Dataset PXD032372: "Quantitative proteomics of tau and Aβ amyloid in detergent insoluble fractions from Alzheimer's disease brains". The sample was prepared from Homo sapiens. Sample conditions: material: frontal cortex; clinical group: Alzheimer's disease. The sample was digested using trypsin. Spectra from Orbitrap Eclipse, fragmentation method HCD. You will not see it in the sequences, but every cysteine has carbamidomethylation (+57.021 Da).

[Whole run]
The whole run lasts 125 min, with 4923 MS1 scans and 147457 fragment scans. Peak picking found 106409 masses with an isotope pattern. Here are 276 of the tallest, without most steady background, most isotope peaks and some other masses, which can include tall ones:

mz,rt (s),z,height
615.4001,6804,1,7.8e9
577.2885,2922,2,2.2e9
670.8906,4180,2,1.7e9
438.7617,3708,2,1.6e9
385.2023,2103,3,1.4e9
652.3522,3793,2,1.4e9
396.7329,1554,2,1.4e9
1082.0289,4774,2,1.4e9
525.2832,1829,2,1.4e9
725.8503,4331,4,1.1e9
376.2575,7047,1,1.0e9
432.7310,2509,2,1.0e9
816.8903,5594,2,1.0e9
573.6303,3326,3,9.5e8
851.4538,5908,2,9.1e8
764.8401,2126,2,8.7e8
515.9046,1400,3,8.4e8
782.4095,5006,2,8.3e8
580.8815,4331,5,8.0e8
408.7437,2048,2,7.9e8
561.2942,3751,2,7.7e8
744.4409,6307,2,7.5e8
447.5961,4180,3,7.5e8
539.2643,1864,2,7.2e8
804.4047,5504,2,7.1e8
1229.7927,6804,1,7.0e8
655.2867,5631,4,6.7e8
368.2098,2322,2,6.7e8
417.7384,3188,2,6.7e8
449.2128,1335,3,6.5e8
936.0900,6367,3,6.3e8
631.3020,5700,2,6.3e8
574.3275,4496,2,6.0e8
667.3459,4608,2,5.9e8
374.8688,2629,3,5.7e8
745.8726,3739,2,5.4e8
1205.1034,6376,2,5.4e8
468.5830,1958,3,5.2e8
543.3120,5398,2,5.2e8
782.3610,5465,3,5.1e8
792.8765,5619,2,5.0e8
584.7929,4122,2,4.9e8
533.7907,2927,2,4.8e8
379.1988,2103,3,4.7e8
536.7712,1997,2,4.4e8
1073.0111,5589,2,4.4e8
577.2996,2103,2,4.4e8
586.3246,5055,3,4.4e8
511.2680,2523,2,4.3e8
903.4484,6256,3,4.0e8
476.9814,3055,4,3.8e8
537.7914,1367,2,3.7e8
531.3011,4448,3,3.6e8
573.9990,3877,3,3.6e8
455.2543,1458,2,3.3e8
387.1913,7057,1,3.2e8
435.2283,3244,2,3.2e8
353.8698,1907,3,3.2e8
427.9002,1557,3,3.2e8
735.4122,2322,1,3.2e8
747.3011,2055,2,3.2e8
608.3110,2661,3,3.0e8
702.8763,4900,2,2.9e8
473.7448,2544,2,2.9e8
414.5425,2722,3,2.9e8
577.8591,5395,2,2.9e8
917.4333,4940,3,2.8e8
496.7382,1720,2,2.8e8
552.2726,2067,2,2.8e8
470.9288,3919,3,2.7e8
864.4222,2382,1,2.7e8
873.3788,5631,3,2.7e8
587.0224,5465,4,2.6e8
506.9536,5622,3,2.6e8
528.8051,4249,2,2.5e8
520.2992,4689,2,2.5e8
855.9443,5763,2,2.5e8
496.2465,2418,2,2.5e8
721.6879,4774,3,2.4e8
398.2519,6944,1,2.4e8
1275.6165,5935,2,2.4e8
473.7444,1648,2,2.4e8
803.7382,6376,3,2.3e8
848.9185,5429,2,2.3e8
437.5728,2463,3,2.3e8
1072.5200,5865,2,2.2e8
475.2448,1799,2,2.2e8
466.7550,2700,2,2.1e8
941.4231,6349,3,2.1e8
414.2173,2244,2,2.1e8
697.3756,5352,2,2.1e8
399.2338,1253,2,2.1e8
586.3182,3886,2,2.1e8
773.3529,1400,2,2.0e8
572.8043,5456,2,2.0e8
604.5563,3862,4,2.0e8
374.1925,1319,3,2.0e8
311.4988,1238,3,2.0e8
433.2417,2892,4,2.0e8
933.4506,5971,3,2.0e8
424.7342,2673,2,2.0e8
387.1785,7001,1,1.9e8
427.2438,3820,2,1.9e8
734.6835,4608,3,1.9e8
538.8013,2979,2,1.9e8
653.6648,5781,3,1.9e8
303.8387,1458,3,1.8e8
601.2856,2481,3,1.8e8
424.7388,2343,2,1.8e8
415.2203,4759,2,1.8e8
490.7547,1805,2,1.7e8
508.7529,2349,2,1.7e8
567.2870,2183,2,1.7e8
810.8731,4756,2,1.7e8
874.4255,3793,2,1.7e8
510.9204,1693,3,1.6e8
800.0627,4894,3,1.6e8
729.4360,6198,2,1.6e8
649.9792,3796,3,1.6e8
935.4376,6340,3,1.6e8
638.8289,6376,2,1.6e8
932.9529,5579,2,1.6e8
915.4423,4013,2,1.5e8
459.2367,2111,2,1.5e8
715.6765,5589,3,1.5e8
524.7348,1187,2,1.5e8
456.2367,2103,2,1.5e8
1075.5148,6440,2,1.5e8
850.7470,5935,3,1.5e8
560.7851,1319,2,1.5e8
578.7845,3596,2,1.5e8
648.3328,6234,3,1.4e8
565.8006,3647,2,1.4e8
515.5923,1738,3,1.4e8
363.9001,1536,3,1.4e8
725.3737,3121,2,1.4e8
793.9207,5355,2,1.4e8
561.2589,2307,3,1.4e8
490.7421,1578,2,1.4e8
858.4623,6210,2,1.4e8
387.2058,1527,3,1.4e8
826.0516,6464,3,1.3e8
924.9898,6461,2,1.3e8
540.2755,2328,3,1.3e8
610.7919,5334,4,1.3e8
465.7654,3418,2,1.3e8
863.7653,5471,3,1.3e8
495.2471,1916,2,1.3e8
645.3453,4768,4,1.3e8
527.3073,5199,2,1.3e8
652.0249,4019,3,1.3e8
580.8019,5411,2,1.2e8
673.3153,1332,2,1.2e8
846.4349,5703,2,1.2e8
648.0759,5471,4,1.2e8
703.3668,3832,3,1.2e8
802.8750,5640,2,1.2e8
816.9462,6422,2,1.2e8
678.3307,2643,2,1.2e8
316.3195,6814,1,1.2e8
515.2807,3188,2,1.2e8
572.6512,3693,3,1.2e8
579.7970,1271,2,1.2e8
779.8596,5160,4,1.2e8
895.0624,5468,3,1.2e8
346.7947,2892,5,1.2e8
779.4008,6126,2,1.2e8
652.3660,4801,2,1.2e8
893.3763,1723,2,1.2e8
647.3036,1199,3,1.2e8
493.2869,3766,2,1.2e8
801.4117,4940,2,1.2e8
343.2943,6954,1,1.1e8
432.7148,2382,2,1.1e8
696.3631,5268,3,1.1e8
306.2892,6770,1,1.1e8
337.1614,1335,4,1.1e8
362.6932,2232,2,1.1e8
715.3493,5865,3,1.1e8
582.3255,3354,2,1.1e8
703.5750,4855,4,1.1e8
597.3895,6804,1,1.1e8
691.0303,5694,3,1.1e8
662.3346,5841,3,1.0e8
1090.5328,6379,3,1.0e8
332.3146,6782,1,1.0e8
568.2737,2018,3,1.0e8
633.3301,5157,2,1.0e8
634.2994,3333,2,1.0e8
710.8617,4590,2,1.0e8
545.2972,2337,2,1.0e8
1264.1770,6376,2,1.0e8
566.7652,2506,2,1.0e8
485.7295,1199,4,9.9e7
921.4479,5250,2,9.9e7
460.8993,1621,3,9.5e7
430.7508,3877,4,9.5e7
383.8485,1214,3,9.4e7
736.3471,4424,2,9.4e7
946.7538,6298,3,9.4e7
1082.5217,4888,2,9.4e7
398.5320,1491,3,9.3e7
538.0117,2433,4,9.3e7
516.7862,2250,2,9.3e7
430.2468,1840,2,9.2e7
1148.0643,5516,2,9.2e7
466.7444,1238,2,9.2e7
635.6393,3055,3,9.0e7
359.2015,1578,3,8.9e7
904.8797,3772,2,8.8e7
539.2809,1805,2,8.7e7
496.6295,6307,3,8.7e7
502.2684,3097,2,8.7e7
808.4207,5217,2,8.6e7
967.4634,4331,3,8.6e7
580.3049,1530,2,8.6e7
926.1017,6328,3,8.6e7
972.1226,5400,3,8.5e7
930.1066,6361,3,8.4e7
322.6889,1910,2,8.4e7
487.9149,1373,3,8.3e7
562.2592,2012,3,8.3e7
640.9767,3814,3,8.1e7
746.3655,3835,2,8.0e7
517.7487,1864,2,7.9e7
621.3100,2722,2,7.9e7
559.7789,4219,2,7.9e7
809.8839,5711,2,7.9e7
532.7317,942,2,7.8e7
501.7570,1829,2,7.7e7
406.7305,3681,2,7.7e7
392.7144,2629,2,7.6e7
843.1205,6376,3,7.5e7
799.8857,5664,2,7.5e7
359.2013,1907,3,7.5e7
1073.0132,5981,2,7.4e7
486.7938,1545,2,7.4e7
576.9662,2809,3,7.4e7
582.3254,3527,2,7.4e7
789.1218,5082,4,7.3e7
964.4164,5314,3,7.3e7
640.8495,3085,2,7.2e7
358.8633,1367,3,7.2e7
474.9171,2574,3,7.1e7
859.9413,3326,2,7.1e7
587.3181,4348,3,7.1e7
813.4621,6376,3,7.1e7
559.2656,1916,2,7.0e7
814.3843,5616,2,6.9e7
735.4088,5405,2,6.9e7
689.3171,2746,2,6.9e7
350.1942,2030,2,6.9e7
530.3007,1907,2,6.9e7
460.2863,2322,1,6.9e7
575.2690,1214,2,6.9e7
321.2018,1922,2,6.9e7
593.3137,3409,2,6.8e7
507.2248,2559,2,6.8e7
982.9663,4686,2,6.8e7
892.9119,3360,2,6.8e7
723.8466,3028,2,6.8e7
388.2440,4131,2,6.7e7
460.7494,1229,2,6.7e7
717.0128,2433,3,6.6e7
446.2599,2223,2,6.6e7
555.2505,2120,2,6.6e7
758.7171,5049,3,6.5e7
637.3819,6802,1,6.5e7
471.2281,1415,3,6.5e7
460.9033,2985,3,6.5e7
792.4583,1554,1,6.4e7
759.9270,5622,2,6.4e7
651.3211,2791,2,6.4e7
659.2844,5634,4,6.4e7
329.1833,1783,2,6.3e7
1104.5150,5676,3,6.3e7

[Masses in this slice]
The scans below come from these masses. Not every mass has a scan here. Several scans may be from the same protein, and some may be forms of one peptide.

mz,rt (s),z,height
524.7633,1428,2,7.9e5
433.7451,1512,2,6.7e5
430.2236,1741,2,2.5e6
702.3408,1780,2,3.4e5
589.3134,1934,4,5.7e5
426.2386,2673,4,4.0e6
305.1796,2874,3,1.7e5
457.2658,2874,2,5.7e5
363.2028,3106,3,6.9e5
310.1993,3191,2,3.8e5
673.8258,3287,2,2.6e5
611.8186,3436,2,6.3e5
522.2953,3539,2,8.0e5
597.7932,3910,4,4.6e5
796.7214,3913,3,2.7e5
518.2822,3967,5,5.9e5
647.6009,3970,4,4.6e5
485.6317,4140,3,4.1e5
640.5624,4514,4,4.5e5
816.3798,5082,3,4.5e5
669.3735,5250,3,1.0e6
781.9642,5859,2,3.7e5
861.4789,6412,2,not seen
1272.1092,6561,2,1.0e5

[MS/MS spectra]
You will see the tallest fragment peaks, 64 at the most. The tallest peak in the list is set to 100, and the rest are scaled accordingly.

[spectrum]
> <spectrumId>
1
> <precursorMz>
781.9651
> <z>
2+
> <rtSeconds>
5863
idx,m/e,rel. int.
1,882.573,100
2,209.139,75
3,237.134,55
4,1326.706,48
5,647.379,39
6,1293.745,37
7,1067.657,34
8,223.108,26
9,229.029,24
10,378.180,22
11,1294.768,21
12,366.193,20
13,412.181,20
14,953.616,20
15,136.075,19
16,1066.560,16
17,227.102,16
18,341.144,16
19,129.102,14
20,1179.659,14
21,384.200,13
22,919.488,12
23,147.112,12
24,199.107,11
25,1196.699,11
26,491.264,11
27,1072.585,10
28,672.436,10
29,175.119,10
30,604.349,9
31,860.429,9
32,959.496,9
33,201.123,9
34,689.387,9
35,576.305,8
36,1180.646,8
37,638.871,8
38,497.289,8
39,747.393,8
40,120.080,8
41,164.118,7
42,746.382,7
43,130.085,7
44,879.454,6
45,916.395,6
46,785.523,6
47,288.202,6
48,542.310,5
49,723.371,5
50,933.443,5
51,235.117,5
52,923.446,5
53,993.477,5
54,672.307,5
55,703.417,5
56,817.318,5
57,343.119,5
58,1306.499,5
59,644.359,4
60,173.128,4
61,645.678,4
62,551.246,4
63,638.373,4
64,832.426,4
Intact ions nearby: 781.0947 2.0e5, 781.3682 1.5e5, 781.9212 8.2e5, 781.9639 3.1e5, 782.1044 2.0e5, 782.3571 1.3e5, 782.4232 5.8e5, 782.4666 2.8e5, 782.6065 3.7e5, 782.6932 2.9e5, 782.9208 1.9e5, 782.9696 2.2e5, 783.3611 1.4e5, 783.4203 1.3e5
Ranked matches:
#1 VGIPENAPIGTLLLR (99%)
Protein: Protocadherin gamma-C5 (PCDHGC5, Q9Y5F6)
Ion assignments: 129.102 [a2], 175.119 [y1], 288.202 [y2], 341.144 [internal-PEN], 412.181 [internal-PENA], 638.373 [y12-18^2+], 638.871 [y12-17^2+], 647.379 [y12^2+], 672.436 [y6], 785.523 [y7], 882.573 [y8], 953.616 [y9], 1067.657 [y10], 1179.659 [y11-17], 1196.699 [y11], 1293.745 [y12]
Another precursor seems to contribute: HVFLFTDVLLCAK (2+, m/z 781.92): 147.112 [y1], 237.134 [b2], 378.180 [y3], 384.200 [b3], 491.264 [y4], 497.289 [b4], 604.349 [y5], 644.359 [b5], 703.417 [y6], 860.429 [b7], 919.488 [y8], 959.496 [b8], 1066.560 [y9], 1072.585 [b9], 1326.706 [y11]

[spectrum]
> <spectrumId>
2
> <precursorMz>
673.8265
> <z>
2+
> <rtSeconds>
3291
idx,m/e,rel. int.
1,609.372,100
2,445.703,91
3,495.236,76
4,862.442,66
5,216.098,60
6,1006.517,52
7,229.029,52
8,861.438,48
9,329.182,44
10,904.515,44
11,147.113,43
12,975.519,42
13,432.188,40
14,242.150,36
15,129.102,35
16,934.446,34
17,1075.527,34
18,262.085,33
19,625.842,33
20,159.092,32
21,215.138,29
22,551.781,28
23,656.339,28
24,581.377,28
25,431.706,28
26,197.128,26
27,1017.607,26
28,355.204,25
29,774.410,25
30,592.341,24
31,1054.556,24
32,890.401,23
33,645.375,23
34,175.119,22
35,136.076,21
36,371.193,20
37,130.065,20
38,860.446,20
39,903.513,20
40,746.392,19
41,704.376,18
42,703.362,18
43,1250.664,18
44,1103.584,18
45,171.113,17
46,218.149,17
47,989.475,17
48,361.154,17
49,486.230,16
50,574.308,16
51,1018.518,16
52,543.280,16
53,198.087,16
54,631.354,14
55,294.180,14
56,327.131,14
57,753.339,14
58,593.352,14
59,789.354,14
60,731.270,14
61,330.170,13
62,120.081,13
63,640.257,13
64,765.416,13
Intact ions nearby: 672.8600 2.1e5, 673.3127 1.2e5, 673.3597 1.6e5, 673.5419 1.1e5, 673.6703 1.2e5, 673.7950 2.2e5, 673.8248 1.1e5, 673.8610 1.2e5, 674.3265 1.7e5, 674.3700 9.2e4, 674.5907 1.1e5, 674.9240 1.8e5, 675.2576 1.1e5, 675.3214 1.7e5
Ranked matches: no peptide assigned

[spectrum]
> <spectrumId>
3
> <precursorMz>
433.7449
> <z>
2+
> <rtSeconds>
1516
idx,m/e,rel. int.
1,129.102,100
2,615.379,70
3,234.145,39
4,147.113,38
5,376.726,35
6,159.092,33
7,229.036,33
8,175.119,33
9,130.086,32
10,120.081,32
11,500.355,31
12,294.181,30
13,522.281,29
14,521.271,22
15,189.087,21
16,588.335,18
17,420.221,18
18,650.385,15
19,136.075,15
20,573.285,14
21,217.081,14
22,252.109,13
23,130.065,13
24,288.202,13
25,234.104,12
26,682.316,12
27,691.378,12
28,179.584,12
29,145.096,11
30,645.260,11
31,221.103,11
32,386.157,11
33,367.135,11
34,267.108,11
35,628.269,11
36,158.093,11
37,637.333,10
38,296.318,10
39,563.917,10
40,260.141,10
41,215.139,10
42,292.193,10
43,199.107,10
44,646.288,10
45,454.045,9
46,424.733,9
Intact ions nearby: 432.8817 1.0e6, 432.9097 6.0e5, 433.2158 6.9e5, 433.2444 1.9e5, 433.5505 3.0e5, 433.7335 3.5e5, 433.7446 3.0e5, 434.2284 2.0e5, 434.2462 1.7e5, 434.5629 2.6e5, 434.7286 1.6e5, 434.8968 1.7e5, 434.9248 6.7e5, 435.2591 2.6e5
Ranked matches: none found

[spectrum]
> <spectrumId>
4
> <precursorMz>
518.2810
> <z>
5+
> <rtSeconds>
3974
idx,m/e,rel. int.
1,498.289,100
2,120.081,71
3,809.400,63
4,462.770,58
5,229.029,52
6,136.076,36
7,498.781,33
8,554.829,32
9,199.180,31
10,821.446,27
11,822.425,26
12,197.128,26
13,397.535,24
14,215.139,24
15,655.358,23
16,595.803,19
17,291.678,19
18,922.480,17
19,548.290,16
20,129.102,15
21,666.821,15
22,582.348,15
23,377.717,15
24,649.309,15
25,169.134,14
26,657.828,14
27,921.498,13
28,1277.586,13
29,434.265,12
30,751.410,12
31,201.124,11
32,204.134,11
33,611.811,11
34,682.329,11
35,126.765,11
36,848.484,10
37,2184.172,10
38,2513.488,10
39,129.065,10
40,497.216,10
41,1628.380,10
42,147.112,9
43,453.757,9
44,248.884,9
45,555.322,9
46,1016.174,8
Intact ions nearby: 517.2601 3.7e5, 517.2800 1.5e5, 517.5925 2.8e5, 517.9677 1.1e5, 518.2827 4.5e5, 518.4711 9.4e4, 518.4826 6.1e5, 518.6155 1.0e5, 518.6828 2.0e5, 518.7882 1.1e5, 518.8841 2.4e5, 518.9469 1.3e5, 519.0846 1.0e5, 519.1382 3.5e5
Ranked matches:
#1 QHNSGPNSKPVVSFIAGLTAPPGRR (90%)
Protein: Succinate--CoA ligase [ADP/GDP-forming] subunit alpha, mitochondrial (SUCLG1, P53597)
Ion assignments: 120.081 [imm F], 291.678 [y5^2+], 377.717 [y7^2+], 434.265 [y8^2+], 462.770 [y9^2+], 498.289 [y10^2+], 554.829 [y11^2+], 582.348 [y5], 657.828 [b13-18^2+]

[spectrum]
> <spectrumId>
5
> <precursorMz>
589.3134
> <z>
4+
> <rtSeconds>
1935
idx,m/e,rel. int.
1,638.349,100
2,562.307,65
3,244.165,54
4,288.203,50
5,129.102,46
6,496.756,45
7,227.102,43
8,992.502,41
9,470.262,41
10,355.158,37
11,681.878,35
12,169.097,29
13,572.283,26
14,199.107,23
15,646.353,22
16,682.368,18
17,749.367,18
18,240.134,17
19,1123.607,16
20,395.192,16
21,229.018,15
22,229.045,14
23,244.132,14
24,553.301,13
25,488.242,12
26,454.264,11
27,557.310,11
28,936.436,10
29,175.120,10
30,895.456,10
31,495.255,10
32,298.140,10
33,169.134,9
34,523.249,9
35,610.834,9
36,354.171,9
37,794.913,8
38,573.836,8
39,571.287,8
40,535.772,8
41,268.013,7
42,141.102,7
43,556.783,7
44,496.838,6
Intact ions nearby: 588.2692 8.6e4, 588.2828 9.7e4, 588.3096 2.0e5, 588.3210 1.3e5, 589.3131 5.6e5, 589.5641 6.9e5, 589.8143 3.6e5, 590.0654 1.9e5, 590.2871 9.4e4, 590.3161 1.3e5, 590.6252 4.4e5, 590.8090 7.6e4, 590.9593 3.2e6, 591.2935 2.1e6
Ranked matches:
#1 KTKPQQPVSEPAAPEQPAPEPK (90%)
Protein: Rabphilin-3A (RPH3A, Q9Y2J0)
Ion assignments: 129.102 [y1-18], 141.102 [internal-PA-28], 169.097 [internal-PA], 199.107 [internal-EP-28], 227.102 [internal-EP], 240.134 [internal-PAA], 244.165 [y2], 298.140 [internal-EPA], 355.158 [internal-PEQ], 395.192 [internal-PAPE], 470.262 [y4], 488.242 [y9-17^2+], 496.756 [y9^2+], 523.249 [internal-PEQPA], 553.301 [b10-18^2+], 562.307 [b10^2+], 610.834 [b11^2+], 638.349 [y6], 646.353 [b12^2+], 681.878 [b13^2+], 794.913 [b15^2+], 895.456 [y8], 992.502 [y9], 1123.607 [b10]

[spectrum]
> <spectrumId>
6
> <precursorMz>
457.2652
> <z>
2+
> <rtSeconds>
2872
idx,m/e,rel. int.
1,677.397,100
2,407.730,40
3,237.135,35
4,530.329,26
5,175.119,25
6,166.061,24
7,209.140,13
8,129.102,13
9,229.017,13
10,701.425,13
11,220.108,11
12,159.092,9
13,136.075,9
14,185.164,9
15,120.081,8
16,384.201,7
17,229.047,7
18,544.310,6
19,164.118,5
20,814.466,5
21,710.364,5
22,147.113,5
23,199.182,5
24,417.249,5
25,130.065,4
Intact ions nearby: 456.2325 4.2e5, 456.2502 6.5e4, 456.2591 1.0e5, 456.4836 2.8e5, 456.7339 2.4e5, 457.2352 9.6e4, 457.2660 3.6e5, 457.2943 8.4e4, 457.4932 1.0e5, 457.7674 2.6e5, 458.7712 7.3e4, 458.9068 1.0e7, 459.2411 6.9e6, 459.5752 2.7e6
Ranked matches:
#1 VHFLLER (99%)
Protein: Transforming growth factor-beta receptor-associated protein 1 (TGFBRAP1, Q8WUH2)
Ion assignments: 120.081 [imm F], 175.119 [y1], 209.140 [a2], 237.135 [b2], 384.201 [b3], 407.730 [y6^2+], 417.249 [y3], 530.329 [y4], 677.397 [y5], 814.466 [y6]

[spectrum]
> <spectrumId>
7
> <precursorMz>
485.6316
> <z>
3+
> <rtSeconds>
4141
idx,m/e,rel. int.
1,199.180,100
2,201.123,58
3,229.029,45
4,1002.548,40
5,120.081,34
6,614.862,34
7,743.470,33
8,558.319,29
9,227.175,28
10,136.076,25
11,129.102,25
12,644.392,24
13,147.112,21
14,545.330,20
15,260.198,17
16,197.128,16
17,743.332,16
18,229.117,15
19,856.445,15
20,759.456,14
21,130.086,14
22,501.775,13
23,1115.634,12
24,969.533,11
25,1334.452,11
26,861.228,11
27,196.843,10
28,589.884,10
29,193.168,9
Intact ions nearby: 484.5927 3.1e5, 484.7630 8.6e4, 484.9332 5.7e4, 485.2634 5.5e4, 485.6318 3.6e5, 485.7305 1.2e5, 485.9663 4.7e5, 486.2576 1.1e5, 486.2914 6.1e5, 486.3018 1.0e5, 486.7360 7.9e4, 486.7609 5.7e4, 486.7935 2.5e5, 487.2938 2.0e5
Ranked matches:
#1 LILINEKEELLK (99%)
Protein: Protein KIBRA (WWC1, Q8IX03)
Ion assignments: 129.102 [y1-18], 130.086 [y1-17], 147.112 [y1], 199.180 [a2], 227.175 [b2], 260.198 [y2], 501.775 [y8^2+], 558.319 [y9^2+], 614.862 [y10^2+], 759.456 [y6], 1002.548 [y8], 1115.634 [y9]

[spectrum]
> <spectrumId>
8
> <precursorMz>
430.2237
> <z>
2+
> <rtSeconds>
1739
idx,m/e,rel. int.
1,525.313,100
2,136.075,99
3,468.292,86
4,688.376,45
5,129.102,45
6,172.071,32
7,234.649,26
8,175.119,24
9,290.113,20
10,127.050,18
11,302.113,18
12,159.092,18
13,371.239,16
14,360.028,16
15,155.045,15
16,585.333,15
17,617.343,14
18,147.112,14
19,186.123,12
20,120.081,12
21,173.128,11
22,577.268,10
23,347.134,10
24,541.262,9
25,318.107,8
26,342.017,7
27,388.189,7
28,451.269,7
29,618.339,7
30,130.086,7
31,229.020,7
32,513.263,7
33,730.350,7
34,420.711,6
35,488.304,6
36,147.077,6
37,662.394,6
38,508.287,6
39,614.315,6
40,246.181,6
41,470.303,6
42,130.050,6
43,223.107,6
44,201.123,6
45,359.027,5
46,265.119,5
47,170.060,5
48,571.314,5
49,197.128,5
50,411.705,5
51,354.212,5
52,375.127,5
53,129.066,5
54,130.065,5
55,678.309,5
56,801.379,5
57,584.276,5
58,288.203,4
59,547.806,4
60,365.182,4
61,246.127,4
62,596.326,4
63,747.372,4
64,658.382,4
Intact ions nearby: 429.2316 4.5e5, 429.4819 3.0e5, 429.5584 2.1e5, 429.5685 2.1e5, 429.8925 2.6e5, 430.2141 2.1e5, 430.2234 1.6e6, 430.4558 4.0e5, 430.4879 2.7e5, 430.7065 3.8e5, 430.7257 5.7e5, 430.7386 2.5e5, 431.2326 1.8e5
Ranked matches:
#1 GNYGPPVR (99%)
Protein: Rabphilin-3A (RPH3A, Q9Y2J0)
Ion assignments: 136.075 [imm Y], 155.045 [b2-17], 172.071 [b2], 175.119 [y1], 197.128 [internal-PV], 234.649 [y4^2+], 318.107 [b3-17], 354.212 [y3-17], 371.239 [y3], 375.127 [b4-17], 451.269 [y4-17], 468.292 [y4], 508.287 [y5-17], 525.313 [y5], 688.376 [y6]

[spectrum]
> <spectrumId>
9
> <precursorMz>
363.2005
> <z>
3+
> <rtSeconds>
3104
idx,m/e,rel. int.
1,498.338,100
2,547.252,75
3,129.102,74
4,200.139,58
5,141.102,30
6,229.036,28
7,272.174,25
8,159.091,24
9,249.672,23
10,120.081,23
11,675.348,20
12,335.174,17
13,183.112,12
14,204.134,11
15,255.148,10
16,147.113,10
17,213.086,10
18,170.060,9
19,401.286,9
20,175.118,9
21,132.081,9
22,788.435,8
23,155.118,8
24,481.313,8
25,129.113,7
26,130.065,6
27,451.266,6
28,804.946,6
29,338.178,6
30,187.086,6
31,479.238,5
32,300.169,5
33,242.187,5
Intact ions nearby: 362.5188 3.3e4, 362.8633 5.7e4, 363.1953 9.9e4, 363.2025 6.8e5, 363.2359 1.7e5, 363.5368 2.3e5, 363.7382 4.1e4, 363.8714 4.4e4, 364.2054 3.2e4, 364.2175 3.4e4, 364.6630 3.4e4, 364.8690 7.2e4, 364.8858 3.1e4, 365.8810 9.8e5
Ranked matches:
#1 LWLKPDMGK (85%)
#2 something else (15%)
Protein: Rabphilin-3A (RPH3A, Q9Y2J0)
Ion assignments: 129.102 [y1-18], 147.113 [y1], 159.091 [imm W], 204.134 [y2], 272.174 [a2], 300.169 [b2], 335.174 [y3], 338.178 [y6^2+], 547.252 [y5], 675.348 [y6], 788.435 [y7]

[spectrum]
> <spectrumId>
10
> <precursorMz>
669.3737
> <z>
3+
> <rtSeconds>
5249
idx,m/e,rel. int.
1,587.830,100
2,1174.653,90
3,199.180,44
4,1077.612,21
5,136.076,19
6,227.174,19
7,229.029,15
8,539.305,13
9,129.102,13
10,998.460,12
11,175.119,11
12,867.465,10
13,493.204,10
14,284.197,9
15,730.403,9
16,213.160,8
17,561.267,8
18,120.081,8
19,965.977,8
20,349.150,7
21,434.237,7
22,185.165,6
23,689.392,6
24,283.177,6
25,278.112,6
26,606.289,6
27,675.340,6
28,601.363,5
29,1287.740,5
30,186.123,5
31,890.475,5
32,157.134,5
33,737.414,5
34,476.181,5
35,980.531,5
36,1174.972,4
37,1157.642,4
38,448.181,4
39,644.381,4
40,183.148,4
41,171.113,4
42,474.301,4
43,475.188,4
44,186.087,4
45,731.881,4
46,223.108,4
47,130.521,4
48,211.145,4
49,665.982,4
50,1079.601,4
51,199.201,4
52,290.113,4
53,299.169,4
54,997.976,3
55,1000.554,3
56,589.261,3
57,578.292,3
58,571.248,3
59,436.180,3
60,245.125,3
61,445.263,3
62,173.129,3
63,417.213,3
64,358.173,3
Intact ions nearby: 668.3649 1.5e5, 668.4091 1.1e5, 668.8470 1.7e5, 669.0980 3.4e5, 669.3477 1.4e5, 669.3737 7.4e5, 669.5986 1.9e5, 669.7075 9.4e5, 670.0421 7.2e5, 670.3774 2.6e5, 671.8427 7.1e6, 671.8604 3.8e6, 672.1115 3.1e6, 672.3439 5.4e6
Ranked matches:
#1 LLGSYNALPPLHEALLER (99%)
Protein: Threonine synthase-like 1 (THNSL1, Q8IYQ7)
Ion assignments: 136.076 [imm Y], 171.113 [internal-LG], 175.119 [y1], 183.148 [internal-LP-28], 186.087 [internal-NA], 199.180 [a2], 211.145 [internal-LP], 227.174 [b2], 278.112 [internal-YN], 284.197 [b3], 299.169 [internal-NAL], 349.150 [internal-YNA], 434.237 [y7^2+], 436.180 [internal-SYNA], 539.305 [y9^2+], 587.830 [y10^2+], 601.363 [y5], 644.381 [y11^2+], 730.403 [y6], 867.465 [y7], 890.475 [y16^2+], 1077.612 [y9], 1157.642 [y10-17], 1174.653 [y10], 1287.740 [y11]

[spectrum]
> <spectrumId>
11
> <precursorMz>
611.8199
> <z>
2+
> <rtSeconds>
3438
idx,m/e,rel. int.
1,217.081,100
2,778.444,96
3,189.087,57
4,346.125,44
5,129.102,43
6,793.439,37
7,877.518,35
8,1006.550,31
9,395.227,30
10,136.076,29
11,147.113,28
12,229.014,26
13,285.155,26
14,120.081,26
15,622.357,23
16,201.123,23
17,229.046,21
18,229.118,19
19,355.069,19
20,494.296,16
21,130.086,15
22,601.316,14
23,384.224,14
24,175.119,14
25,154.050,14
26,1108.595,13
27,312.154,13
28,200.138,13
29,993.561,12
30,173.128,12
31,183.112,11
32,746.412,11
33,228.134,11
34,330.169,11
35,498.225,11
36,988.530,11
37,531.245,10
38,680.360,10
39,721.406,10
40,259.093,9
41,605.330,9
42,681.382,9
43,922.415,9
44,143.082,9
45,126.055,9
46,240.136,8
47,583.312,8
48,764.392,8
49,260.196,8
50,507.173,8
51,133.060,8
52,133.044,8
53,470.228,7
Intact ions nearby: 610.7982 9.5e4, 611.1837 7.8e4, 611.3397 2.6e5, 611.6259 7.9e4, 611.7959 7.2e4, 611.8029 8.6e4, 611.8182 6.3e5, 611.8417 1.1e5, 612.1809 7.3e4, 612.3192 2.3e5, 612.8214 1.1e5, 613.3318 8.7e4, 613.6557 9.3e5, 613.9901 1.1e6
Ranked matches:
#1 SEEVGVQVFTK (99%)
Protein: Transforming growth factor-beta receptor-associated protein 1 (TGFBRAP1, Q8WUH2)
Ion assignments: 120.081 [imm F], 129.102 [y1-18], 130.086 [y1-17], 147.113 [y1], 189.087 [a2], 200.138 [internal-VQ-28], 201.123 [internal-EV-28], 217.081 [b2], 228.134 [internal-VQ], 229.118 [internal-EV], 259.093 [internal-EE], 285.155 [internal-GVQ], 346.125 [b3], 384.224 [internal-VGVQ], 395.227 [y3], 494.296 [y4], 605.330 [y5-17], 622.357 [y5], 778.444 [y7], 877.518 [y8], 988.530 [y9-18], 1006.550 [y9]

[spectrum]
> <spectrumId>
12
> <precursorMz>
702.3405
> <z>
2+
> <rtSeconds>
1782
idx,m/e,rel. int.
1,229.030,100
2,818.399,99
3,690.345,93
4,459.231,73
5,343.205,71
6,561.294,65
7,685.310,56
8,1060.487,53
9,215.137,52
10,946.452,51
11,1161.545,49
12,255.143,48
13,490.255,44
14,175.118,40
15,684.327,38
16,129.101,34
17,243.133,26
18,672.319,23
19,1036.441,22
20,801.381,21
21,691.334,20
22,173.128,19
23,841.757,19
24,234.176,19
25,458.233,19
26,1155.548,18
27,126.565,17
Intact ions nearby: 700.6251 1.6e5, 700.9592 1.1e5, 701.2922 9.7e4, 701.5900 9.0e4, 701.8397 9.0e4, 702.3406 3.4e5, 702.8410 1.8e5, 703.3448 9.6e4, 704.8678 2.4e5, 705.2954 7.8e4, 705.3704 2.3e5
Ranked matches:
#1 ELTNQQEASVER (99%)
Protein: Dynactin subunit 1 (DCTN1, Q14203)
Ion assignments: 175.118 [y1], 215.137 [a2], 243.133 [b2], 490.255 [y4], 561.294 [y5], 672.319 [y6-18], 690.345 [y6], 801.381 [y7-17], 818.399 [y7], 946.452 [y8], 1060.487 [y9], 1161.545 [y10]

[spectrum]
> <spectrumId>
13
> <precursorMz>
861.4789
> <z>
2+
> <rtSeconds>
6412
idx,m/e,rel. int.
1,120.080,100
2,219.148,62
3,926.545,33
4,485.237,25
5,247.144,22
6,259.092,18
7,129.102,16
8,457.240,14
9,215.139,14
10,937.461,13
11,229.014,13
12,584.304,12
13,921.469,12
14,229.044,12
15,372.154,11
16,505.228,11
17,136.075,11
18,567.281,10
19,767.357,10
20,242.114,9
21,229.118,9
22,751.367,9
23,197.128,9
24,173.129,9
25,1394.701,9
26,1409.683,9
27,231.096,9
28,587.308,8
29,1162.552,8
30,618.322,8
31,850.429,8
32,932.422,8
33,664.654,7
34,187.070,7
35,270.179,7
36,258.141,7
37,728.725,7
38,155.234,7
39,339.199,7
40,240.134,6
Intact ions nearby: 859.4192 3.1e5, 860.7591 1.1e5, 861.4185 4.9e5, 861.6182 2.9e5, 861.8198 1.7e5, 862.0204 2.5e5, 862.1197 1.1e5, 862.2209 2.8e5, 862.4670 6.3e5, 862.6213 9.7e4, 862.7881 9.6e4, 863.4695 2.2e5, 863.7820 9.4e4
Ranked matches: unassigned

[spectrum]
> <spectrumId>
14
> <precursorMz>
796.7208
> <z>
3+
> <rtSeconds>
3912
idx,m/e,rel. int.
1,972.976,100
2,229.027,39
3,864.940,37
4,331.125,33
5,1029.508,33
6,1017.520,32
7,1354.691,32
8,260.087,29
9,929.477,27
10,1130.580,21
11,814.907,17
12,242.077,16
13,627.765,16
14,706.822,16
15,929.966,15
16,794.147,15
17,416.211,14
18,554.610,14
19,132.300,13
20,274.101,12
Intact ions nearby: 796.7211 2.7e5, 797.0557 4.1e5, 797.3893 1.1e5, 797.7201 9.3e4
Ranked matches:
#1 GSDALSETSSVSHIEDLEKVER (90%)
Protein: Pyridoxal-dependent decarboxylase domain-containing protein 1 (PDXDC1, Q6P996)
Ion assignments: 242.077 [b3-18], 260.087 [b3], 274.101 [internal-SDA], 331.125 [b4], 864.940 [y15^2+], 972.976 [y17^2+], 1017.520 [y8], 1354.691 [y11]

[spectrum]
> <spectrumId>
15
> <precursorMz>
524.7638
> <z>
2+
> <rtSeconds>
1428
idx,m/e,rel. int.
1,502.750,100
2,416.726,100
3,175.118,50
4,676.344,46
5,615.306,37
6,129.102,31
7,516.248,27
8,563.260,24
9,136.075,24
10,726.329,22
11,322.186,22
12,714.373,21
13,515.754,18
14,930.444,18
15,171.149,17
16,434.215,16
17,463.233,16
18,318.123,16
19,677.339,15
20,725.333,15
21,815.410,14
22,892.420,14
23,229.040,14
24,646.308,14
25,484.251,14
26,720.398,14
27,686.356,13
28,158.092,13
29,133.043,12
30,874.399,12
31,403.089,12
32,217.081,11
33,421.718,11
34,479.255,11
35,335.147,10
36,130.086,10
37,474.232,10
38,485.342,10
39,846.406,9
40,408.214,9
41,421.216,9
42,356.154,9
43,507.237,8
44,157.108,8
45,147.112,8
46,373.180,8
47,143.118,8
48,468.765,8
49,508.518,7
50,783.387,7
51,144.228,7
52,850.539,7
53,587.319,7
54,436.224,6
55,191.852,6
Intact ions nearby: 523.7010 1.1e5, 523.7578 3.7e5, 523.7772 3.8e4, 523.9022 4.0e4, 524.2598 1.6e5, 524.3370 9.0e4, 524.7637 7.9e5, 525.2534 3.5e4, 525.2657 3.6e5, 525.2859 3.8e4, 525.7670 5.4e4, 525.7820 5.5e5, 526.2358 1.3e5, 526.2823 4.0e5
Ranked matches:
#1 TDRLEVCR (99%)
Protein: Muscleblind-like protein 1 (MBNL1, Q9NR56)
Ion assignments: 133.043 [imm C(cam)], 157.108 [y1-18], 158.092 [y1-17], 175.118 [y1], 217.081 [b2], 318.123 [y2-17], 335.147 [y2], 356.154 [b3-17], 373.180 [b3], 408.214 [y6-17^2+], 416.726 [y6^2+], 434.215 [y3], 474.232 [y7^2+], 515.754 [precursor-18^2+], 516.248 [precursor-17^2+], 563.260 [y4], 615.306 [b5], 676.344 [y5], 714.373 [b6], 815.410 [y6-17], 846.406 [a7], 874.399 [b7], 930.444 [y7-17]

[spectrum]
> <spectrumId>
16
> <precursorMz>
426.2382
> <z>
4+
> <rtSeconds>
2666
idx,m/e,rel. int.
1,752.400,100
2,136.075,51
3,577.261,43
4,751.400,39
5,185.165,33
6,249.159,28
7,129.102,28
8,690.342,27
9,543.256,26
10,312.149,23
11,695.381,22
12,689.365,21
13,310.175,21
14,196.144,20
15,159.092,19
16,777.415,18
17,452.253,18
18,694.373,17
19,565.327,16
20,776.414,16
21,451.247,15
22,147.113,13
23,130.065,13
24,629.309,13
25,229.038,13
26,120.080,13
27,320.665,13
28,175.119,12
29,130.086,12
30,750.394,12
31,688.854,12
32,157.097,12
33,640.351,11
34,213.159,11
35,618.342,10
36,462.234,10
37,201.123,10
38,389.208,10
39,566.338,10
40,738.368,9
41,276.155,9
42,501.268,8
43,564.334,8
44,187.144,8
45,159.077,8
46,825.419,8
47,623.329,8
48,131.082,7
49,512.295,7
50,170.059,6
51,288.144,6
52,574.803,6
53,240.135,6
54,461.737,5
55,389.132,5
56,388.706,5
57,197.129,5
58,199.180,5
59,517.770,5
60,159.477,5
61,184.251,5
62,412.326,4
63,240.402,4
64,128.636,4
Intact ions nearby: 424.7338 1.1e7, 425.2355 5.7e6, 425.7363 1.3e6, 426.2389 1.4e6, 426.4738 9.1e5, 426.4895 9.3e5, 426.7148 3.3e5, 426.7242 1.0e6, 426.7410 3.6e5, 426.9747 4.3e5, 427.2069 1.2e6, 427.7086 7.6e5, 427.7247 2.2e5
Ranked matches:
#1 LVLTQEQLHQLHSR (80%)
#2 something else (20%)
Protein: Dynactin subunit 1 (DCTN1, Q14203), if the peptide is right
Ion assignments: 175.119 [y1], 185.165 [a2], 213.159 [b2], 389.208 [y6^2+], 501.268 [y8-17^2+], 512.295 [y4], 623.329 [y5-17], 640.351 [y5], 688.854 [y11^2+], 777.415 [y6]

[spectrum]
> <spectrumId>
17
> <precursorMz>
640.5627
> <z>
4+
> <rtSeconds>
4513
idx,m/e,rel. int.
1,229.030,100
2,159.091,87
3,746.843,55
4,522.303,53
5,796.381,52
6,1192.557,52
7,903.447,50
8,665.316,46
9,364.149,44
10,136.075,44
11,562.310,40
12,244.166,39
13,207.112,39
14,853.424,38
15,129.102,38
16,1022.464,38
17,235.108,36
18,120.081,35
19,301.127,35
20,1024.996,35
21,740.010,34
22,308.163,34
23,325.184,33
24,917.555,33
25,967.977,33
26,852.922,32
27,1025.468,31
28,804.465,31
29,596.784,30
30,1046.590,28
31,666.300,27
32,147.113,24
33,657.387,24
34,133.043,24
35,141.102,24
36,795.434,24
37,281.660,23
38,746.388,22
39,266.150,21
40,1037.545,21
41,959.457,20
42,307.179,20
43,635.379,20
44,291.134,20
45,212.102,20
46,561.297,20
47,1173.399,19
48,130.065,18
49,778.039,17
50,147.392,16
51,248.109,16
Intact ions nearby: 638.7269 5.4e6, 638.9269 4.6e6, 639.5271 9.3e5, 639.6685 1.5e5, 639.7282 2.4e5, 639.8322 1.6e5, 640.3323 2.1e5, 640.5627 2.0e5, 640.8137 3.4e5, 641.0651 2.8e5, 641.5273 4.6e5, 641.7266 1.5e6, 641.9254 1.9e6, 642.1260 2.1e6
Ranked matches:
#1 NPIWNETLVYHGITDEDMQRK (99%)
Protein: Rabphilin-3A (RPH3A, Q9Y2J0)
Ion assignments: 129.102 [y1-18], 136.075 [imm Y], 147.113 [y1], 159.091 [imm W], 212.102 [b2], 281.660 [y4^2+], 301.127 [internal-WN], 307.179 [b3-18], 308.163 [b3-17], 325.184 [b3], 562.310 [y4], 596.784 [y10^2+], 665.316 [y11^2+], 746.843 [y12^2+], 796.381 [y13^2+], 852.922 [y14^2+], 853.424 [y14^2+ isotope], 903.447 [y15^2+], 959.457 [y16-17^2+], 967.977 [y16^2+], 1022.464 [y8], 1024.996 [y17^2+], 1192.557 [y10]

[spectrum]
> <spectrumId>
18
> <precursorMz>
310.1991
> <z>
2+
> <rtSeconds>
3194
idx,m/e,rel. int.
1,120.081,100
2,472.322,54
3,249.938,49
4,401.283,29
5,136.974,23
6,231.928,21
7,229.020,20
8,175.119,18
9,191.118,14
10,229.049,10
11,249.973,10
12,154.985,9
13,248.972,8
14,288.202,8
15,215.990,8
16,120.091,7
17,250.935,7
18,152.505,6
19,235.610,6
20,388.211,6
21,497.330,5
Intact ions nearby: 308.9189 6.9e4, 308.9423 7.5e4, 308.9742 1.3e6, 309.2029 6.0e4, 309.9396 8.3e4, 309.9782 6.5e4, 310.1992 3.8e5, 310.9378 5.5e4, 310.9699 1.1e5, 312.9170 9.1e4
Ranked matches: unidentified

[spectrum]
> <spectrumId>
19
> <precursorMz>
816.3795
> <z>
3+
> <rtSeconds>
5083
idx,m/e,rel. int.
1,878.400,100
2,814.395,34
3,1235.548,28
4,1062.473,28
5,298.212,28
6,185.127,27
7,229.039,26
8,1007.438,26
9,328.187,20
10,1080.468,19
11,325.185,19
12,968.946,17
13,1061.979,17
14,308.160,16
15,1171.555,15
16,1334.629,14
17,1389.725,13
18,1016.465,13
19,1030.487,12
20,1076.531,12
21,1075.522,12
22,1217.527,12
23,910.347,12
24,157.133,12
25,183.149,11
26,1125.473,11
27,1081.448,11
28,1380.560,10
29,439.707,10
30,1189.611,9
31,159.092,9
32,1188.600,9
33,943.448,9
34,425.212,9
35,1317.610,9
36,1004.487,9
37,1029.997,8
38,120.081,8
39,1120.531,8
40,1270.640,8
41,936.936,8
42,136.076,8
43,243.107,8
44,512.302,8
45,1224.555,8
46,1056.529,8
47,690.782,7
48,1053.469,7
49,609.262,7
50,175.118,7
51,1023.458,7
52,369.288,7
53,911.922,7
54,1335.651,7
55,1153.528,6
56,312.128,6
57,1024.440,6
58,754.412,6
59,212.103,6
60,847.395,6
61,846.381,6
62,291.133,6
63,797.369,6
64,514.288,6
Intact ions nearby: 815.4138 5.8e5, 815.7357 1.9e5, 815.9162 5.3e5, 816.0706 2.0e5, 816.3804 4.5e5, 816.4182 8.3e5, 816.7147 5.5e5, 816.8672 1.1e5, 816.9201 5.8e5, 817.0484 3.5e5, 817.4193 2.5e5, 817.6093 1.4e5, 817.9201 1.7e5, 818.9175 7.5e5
Relative to scan 17, the neutral mass is about 112.11 Da lighter. The peaks in common include that scan's b2 and b3. Moved by the same mass, divided by the ion's charge: that scan's y8 to 910.347 (y7 here), y10 to 1080.468 (y9 here), y11^2+ to 609.262 (y10^2+ here), y15^2+ to 847.395 (y14^2+ here), y16^2+ to 911.922 (y15^2+ here).
Ranked matches:
#1 NPIWNETLVYHGITDEDM[Oxidation]QR (99%)
Protein: Rabphilin-3A (RPH3A, Q9Y2J0)
Ion assignments: 136.076 [imm Y], 159.092 [imm W], 175.118 [y1], 212.103 [b2], 308.160 [b3-17], 325.185 [b3], 609.262 [y10^2+], 847.395 [y14^2+], 910.347 [y7], 911.922 [y15^2+], 936.936 [y16-64^2+], 968.946 [y16^2+], 1016.465 [y9-64], 1023.458 [y8], 1053.469 [y17-17^2+], 1061.979 [y17^2+], 1062.473 [y17^2+ isotope], 1080.468 [y9], 1153.528 [y10-64], 1217.527 [y10], 1380.560 [y11]
Another precursor seems to contribute: AILVDLEPGTM[Oxidation]DSVR (2+, m/z 816.42): 185.127 [b2], 298.212 [b3], 878.400 [y8], 1120.531 [y10], 1334.629 [y12]

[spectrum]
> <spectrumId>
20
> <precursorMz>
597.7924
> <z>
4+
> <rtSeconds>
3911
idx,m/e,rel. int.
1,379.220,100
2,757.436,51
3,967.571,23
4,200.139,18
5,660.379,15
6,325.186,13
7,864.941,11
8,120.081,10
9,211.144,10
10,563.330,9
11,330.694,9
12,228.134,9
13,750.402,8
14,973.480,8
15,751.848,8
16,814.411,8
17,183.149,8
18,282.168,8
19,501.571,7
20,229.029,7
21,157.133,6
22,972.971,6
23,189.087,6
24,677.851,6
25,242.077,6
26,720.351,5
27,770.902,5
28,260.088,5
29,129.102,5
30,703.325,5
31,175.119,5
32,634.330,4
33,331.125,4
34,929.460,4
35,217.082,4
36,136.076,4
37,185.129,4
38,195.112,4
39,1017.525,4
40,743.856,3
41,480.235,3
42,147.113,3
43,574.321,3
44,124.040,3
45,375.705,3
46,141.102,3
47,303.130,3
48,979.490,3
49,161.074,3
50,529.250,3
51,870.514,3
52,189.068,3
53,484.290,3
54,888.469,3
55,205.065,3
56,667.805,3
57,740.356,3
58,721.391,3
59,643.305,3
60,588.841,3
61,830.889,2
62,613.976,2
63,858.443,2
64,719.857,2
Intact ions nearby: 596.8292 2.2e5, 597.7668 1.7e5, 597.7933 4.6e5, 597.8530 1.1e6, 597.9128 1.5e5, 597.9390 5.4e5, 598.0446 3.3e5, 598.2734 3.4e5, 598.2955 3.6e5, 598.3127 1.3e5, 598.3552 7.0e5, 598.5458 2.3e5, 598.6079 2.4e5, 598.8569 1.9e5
Same neutral mass as scan 14, in a different charge state and at about the same time. Shared peaks include scan 14's b3, b4, y8, y15^2+ and y17^2+.
Ranked matches:
#1 GSDALSETSSVSHIEDLEKVER (99%)
Protein: Pyridoxal-dependent decarboxylase domain-containing protein 1 (PDXDC1, Q6P996)
Ion assignments: 175.119 [y1], 242.077 [b3-18], 260.088 [b3], 303.130 [a4], 331.125 [b4], 634.330 [y10^2+], 677.851 [y11^2+], 770.902 [y13^2+], 814.411 [y14^2+], 864.941 [y15^2+], 888.469 [y7], 929.460 [y16^2+], 972.971 [y17^2+], 973.480 [y17^2+ isotope], 1017.525 [y8]
Another precursor seems to contribute: NLPLPPPPPPR (2+, m/z 597.85): 228.134 [b2], 325.186 [b3], 563.330 [y5], 660.379 [y6], 757.436 [y7], 870.514 [y8], 967.571 [y9]

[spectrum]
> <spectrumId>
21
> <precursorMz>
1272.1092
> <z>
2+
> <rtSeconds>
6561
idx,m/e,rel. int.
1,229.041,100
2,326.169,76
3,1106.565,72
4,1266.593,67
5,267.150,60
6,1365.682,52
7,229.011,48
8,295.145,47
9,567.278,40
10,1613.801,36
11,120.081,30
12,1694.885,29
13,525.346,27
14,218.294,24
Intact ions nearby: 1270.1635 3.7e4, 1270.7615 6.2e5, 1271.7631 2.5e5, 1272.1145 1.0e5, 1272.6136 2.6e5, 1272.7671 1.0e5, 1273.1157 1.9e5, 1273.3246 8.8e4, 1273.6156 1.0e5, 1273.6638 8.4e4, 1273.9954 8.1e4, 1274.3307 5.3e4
Ranked matches:
#1 FFYPLDFTFVCPTEIVAFSDK (90%)
Protein: Thioredoxin-dependent peroxide reductase, mitochondrial (PRDX3, P30048)
Ion assignments: 120.081 [imm F], 267.150 [a2], 295.145 [b2], 326.169 [internal-PLD], 567.278 [y5], 1106.565 [y10], 1266.593 [y11], 1365.682 [y12], 1613.801 [y14]

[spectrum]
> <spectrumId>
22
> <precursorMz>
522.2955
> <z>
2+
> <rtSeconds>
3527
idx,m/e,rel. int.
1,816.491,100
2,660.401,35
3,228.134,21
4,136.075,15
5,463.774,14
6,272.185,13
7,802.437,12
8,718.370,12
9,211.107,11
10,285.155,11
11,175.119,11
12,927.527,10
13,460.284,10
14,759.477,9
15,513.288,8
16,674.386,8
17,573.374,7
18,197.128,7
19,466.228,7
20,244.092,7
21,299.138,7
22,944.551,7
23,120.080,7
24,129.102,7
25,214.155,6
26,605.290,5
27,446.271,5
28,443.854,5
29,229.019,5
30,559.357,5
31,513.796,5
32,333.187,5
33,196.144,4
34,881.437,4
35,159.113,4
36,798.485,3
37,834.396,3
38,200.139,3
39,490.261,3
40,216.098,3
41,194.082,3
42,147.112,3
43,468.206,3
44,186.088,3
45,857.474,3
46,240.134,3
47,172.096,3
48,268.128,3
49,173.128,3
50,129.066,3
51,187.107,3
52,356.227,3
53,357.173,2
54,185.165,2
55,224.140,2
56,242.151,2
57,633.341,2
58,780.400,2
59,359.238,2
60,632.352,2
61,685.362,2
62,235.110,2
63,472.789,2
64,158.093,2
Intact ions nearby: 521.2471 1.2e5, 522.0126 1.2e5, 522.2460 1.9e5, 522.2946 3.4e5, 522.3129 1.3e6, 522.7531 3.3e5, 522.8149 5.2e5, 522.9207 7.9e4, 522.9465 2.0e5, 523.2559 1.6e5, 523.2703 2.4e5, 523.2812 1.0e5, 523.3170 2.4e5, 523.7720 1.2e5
Ranked matches:
#1 QIQDLLASR (90%)
Protein: Transforming growth factor-beta receptor-associated protein 1 (TGFBRAP1, Q8WUH2)
Ion assignments: 158.093 [y1-17], 175.119 [y1], 214.155 [a2], 224.140 [b2-18], 242.151 [b2], 333.187 [y3], 446.271 [y4], 468.206 [b4-17], 513.288 [precursor-18^2+], 559.357 [y5], 674.386 [y6], 802.437 [y7]
Another precursor seems to contribute: VQGVSLTALR (2+, m/z 522.31): 228.134 [b2], 285.155 [b3], 359.238 [y3], 460.284 [y4], 573.374 [y5], 660.401 [y6], 759.477 [y7], 816.491 [y8], 944.551 [y9]

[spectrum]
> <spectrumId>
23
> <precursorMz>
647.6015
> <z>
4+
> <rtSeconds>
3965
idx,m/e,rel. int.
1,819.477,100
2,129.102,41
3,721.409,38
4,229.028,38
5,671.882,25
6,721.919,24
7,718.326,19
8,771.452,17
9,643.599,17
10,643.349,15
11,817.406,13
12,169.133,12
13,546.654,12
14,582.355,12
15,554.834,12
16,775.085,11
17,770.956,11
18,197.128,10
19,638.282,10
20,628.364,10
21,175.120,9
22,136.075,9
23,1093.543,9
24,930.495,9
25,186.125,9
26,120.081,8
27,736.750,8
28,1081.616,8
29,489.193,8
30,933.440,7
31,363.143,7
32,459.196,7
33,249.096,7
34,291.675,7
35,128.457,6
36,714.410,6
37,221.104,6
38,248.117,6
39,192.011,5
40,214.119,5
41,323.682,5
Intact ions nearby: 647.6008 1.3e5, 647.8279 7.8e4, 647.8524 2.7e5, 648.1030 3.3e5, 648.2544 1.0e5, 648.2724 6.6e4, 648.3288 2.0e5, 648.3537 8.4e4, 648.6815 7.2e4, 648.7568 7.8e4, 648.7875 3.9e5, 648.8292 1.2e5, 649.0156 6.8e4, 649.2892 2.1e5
The same neutral mass as scan 4, in a different charge state and at about the same time. The peaks in common include that scan's y5, y5^2+ and y11^2+.
Ranked matches:
#1 QHNSGPNSKPVVSFIAGLTAPPGRR (90%)
Protein: Succinate--CoA ligase [ADP/GDP-forming] subunit alpha, mitochondrial (SUCLG1, P53597)
Ion assignments: 120.081 [imm F], 169.133 [internal-PV-28], 175.120 [y1], 197.128 [internal-PV], 248.117 [b2-18], 249.096 [b2-17], 291.675 [y5^2+], 363.143 [b3-17], 546.654 [y16^3+], 554.834 [y11^2+], 582.355 [y5], 628.364 [y12^2+], 643.349 [precursor-17^4+], 643.599 [precursor-17^4+ isotope], 671.882 [y13^2+], 721.409 [y14^2+], 736.750 [y22^3+], 770.956 [y15^2+], 771.452 [y15^2+ isotope], 819.477 [y16^2+]

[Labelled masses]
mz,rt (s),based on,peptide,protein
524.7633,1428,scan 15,TDRLEVCR,MBNL1
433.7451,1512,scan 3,unknown,-
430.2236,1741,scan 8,GNYGPPVR,RPH3A
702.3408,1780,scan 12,ELTNQQEASVER,DCTN1
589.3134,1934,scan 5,KTKPQQPVSEPAAPEQPAPEPK,RPH3A
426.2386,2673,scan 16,LVLTQEQLHQLHSR (uncertain),"DCTN1, if the peptide is right"
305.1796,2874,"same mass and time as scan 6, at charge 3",VHFLLER,TGFBRAP1
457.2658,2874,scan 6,VHFLLER,TGFBRAP1
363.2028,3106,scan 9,LWLKPDMGK,RPH3A
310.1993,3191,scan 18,unknown,-
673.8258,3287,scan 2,unknown,-
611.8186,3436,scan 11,SEEVGVQVFTK,TGFBRAP1
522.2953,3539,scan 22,QIQDLLASR,TGFBRAP1
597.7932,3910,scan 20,GSDALSETSSVSHIEDLEKVER,PDXDC1
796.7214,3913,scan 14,GSDALSETSSVSHIEDLEKVER,PDXDC1
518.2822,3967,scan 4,QHNSGPNSKPVVSFIAGLTAPPGRR,SUCLG1
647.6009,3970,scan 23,QHNSGPNSKPVVSFIAGLTAPPGRR,SUCLG1
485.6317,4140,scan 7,LILINEKEELLK,WWC1
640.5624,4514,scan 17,NPIWNETLVYHGITDEDMQRK,RPH3A
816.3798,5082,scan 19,NPIWNETLVYHGITDEDM[Oxidation]QR,RPH3A
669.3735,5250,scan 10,LLGSYNALPPLHEALLER,THNSL1
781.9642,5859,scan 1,VGIPENAPIGTLLLR,PCDHGC5
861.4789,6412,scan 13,unknown,-
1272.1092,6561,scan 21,FFYPLDFTFVCPTEIVAFSDK,PRDX3

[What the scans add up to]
- Scans 5, 8, 9, 17 and 19: 5 peptides of Rabphilin-3A (RPH3A, Q9Y2J0). These scans cover residues 174-195, 227-234, 456-476 and 592-600 of its 694 residues.
- Scans 6, 11 and 22: 3 peptides of Transforming growth factor-beta receptor-associated protein 1 (TGFBRAP1, Q8WUH2). These scans cover residues 316-324, 553-563 and 653-659 of its 860 residues.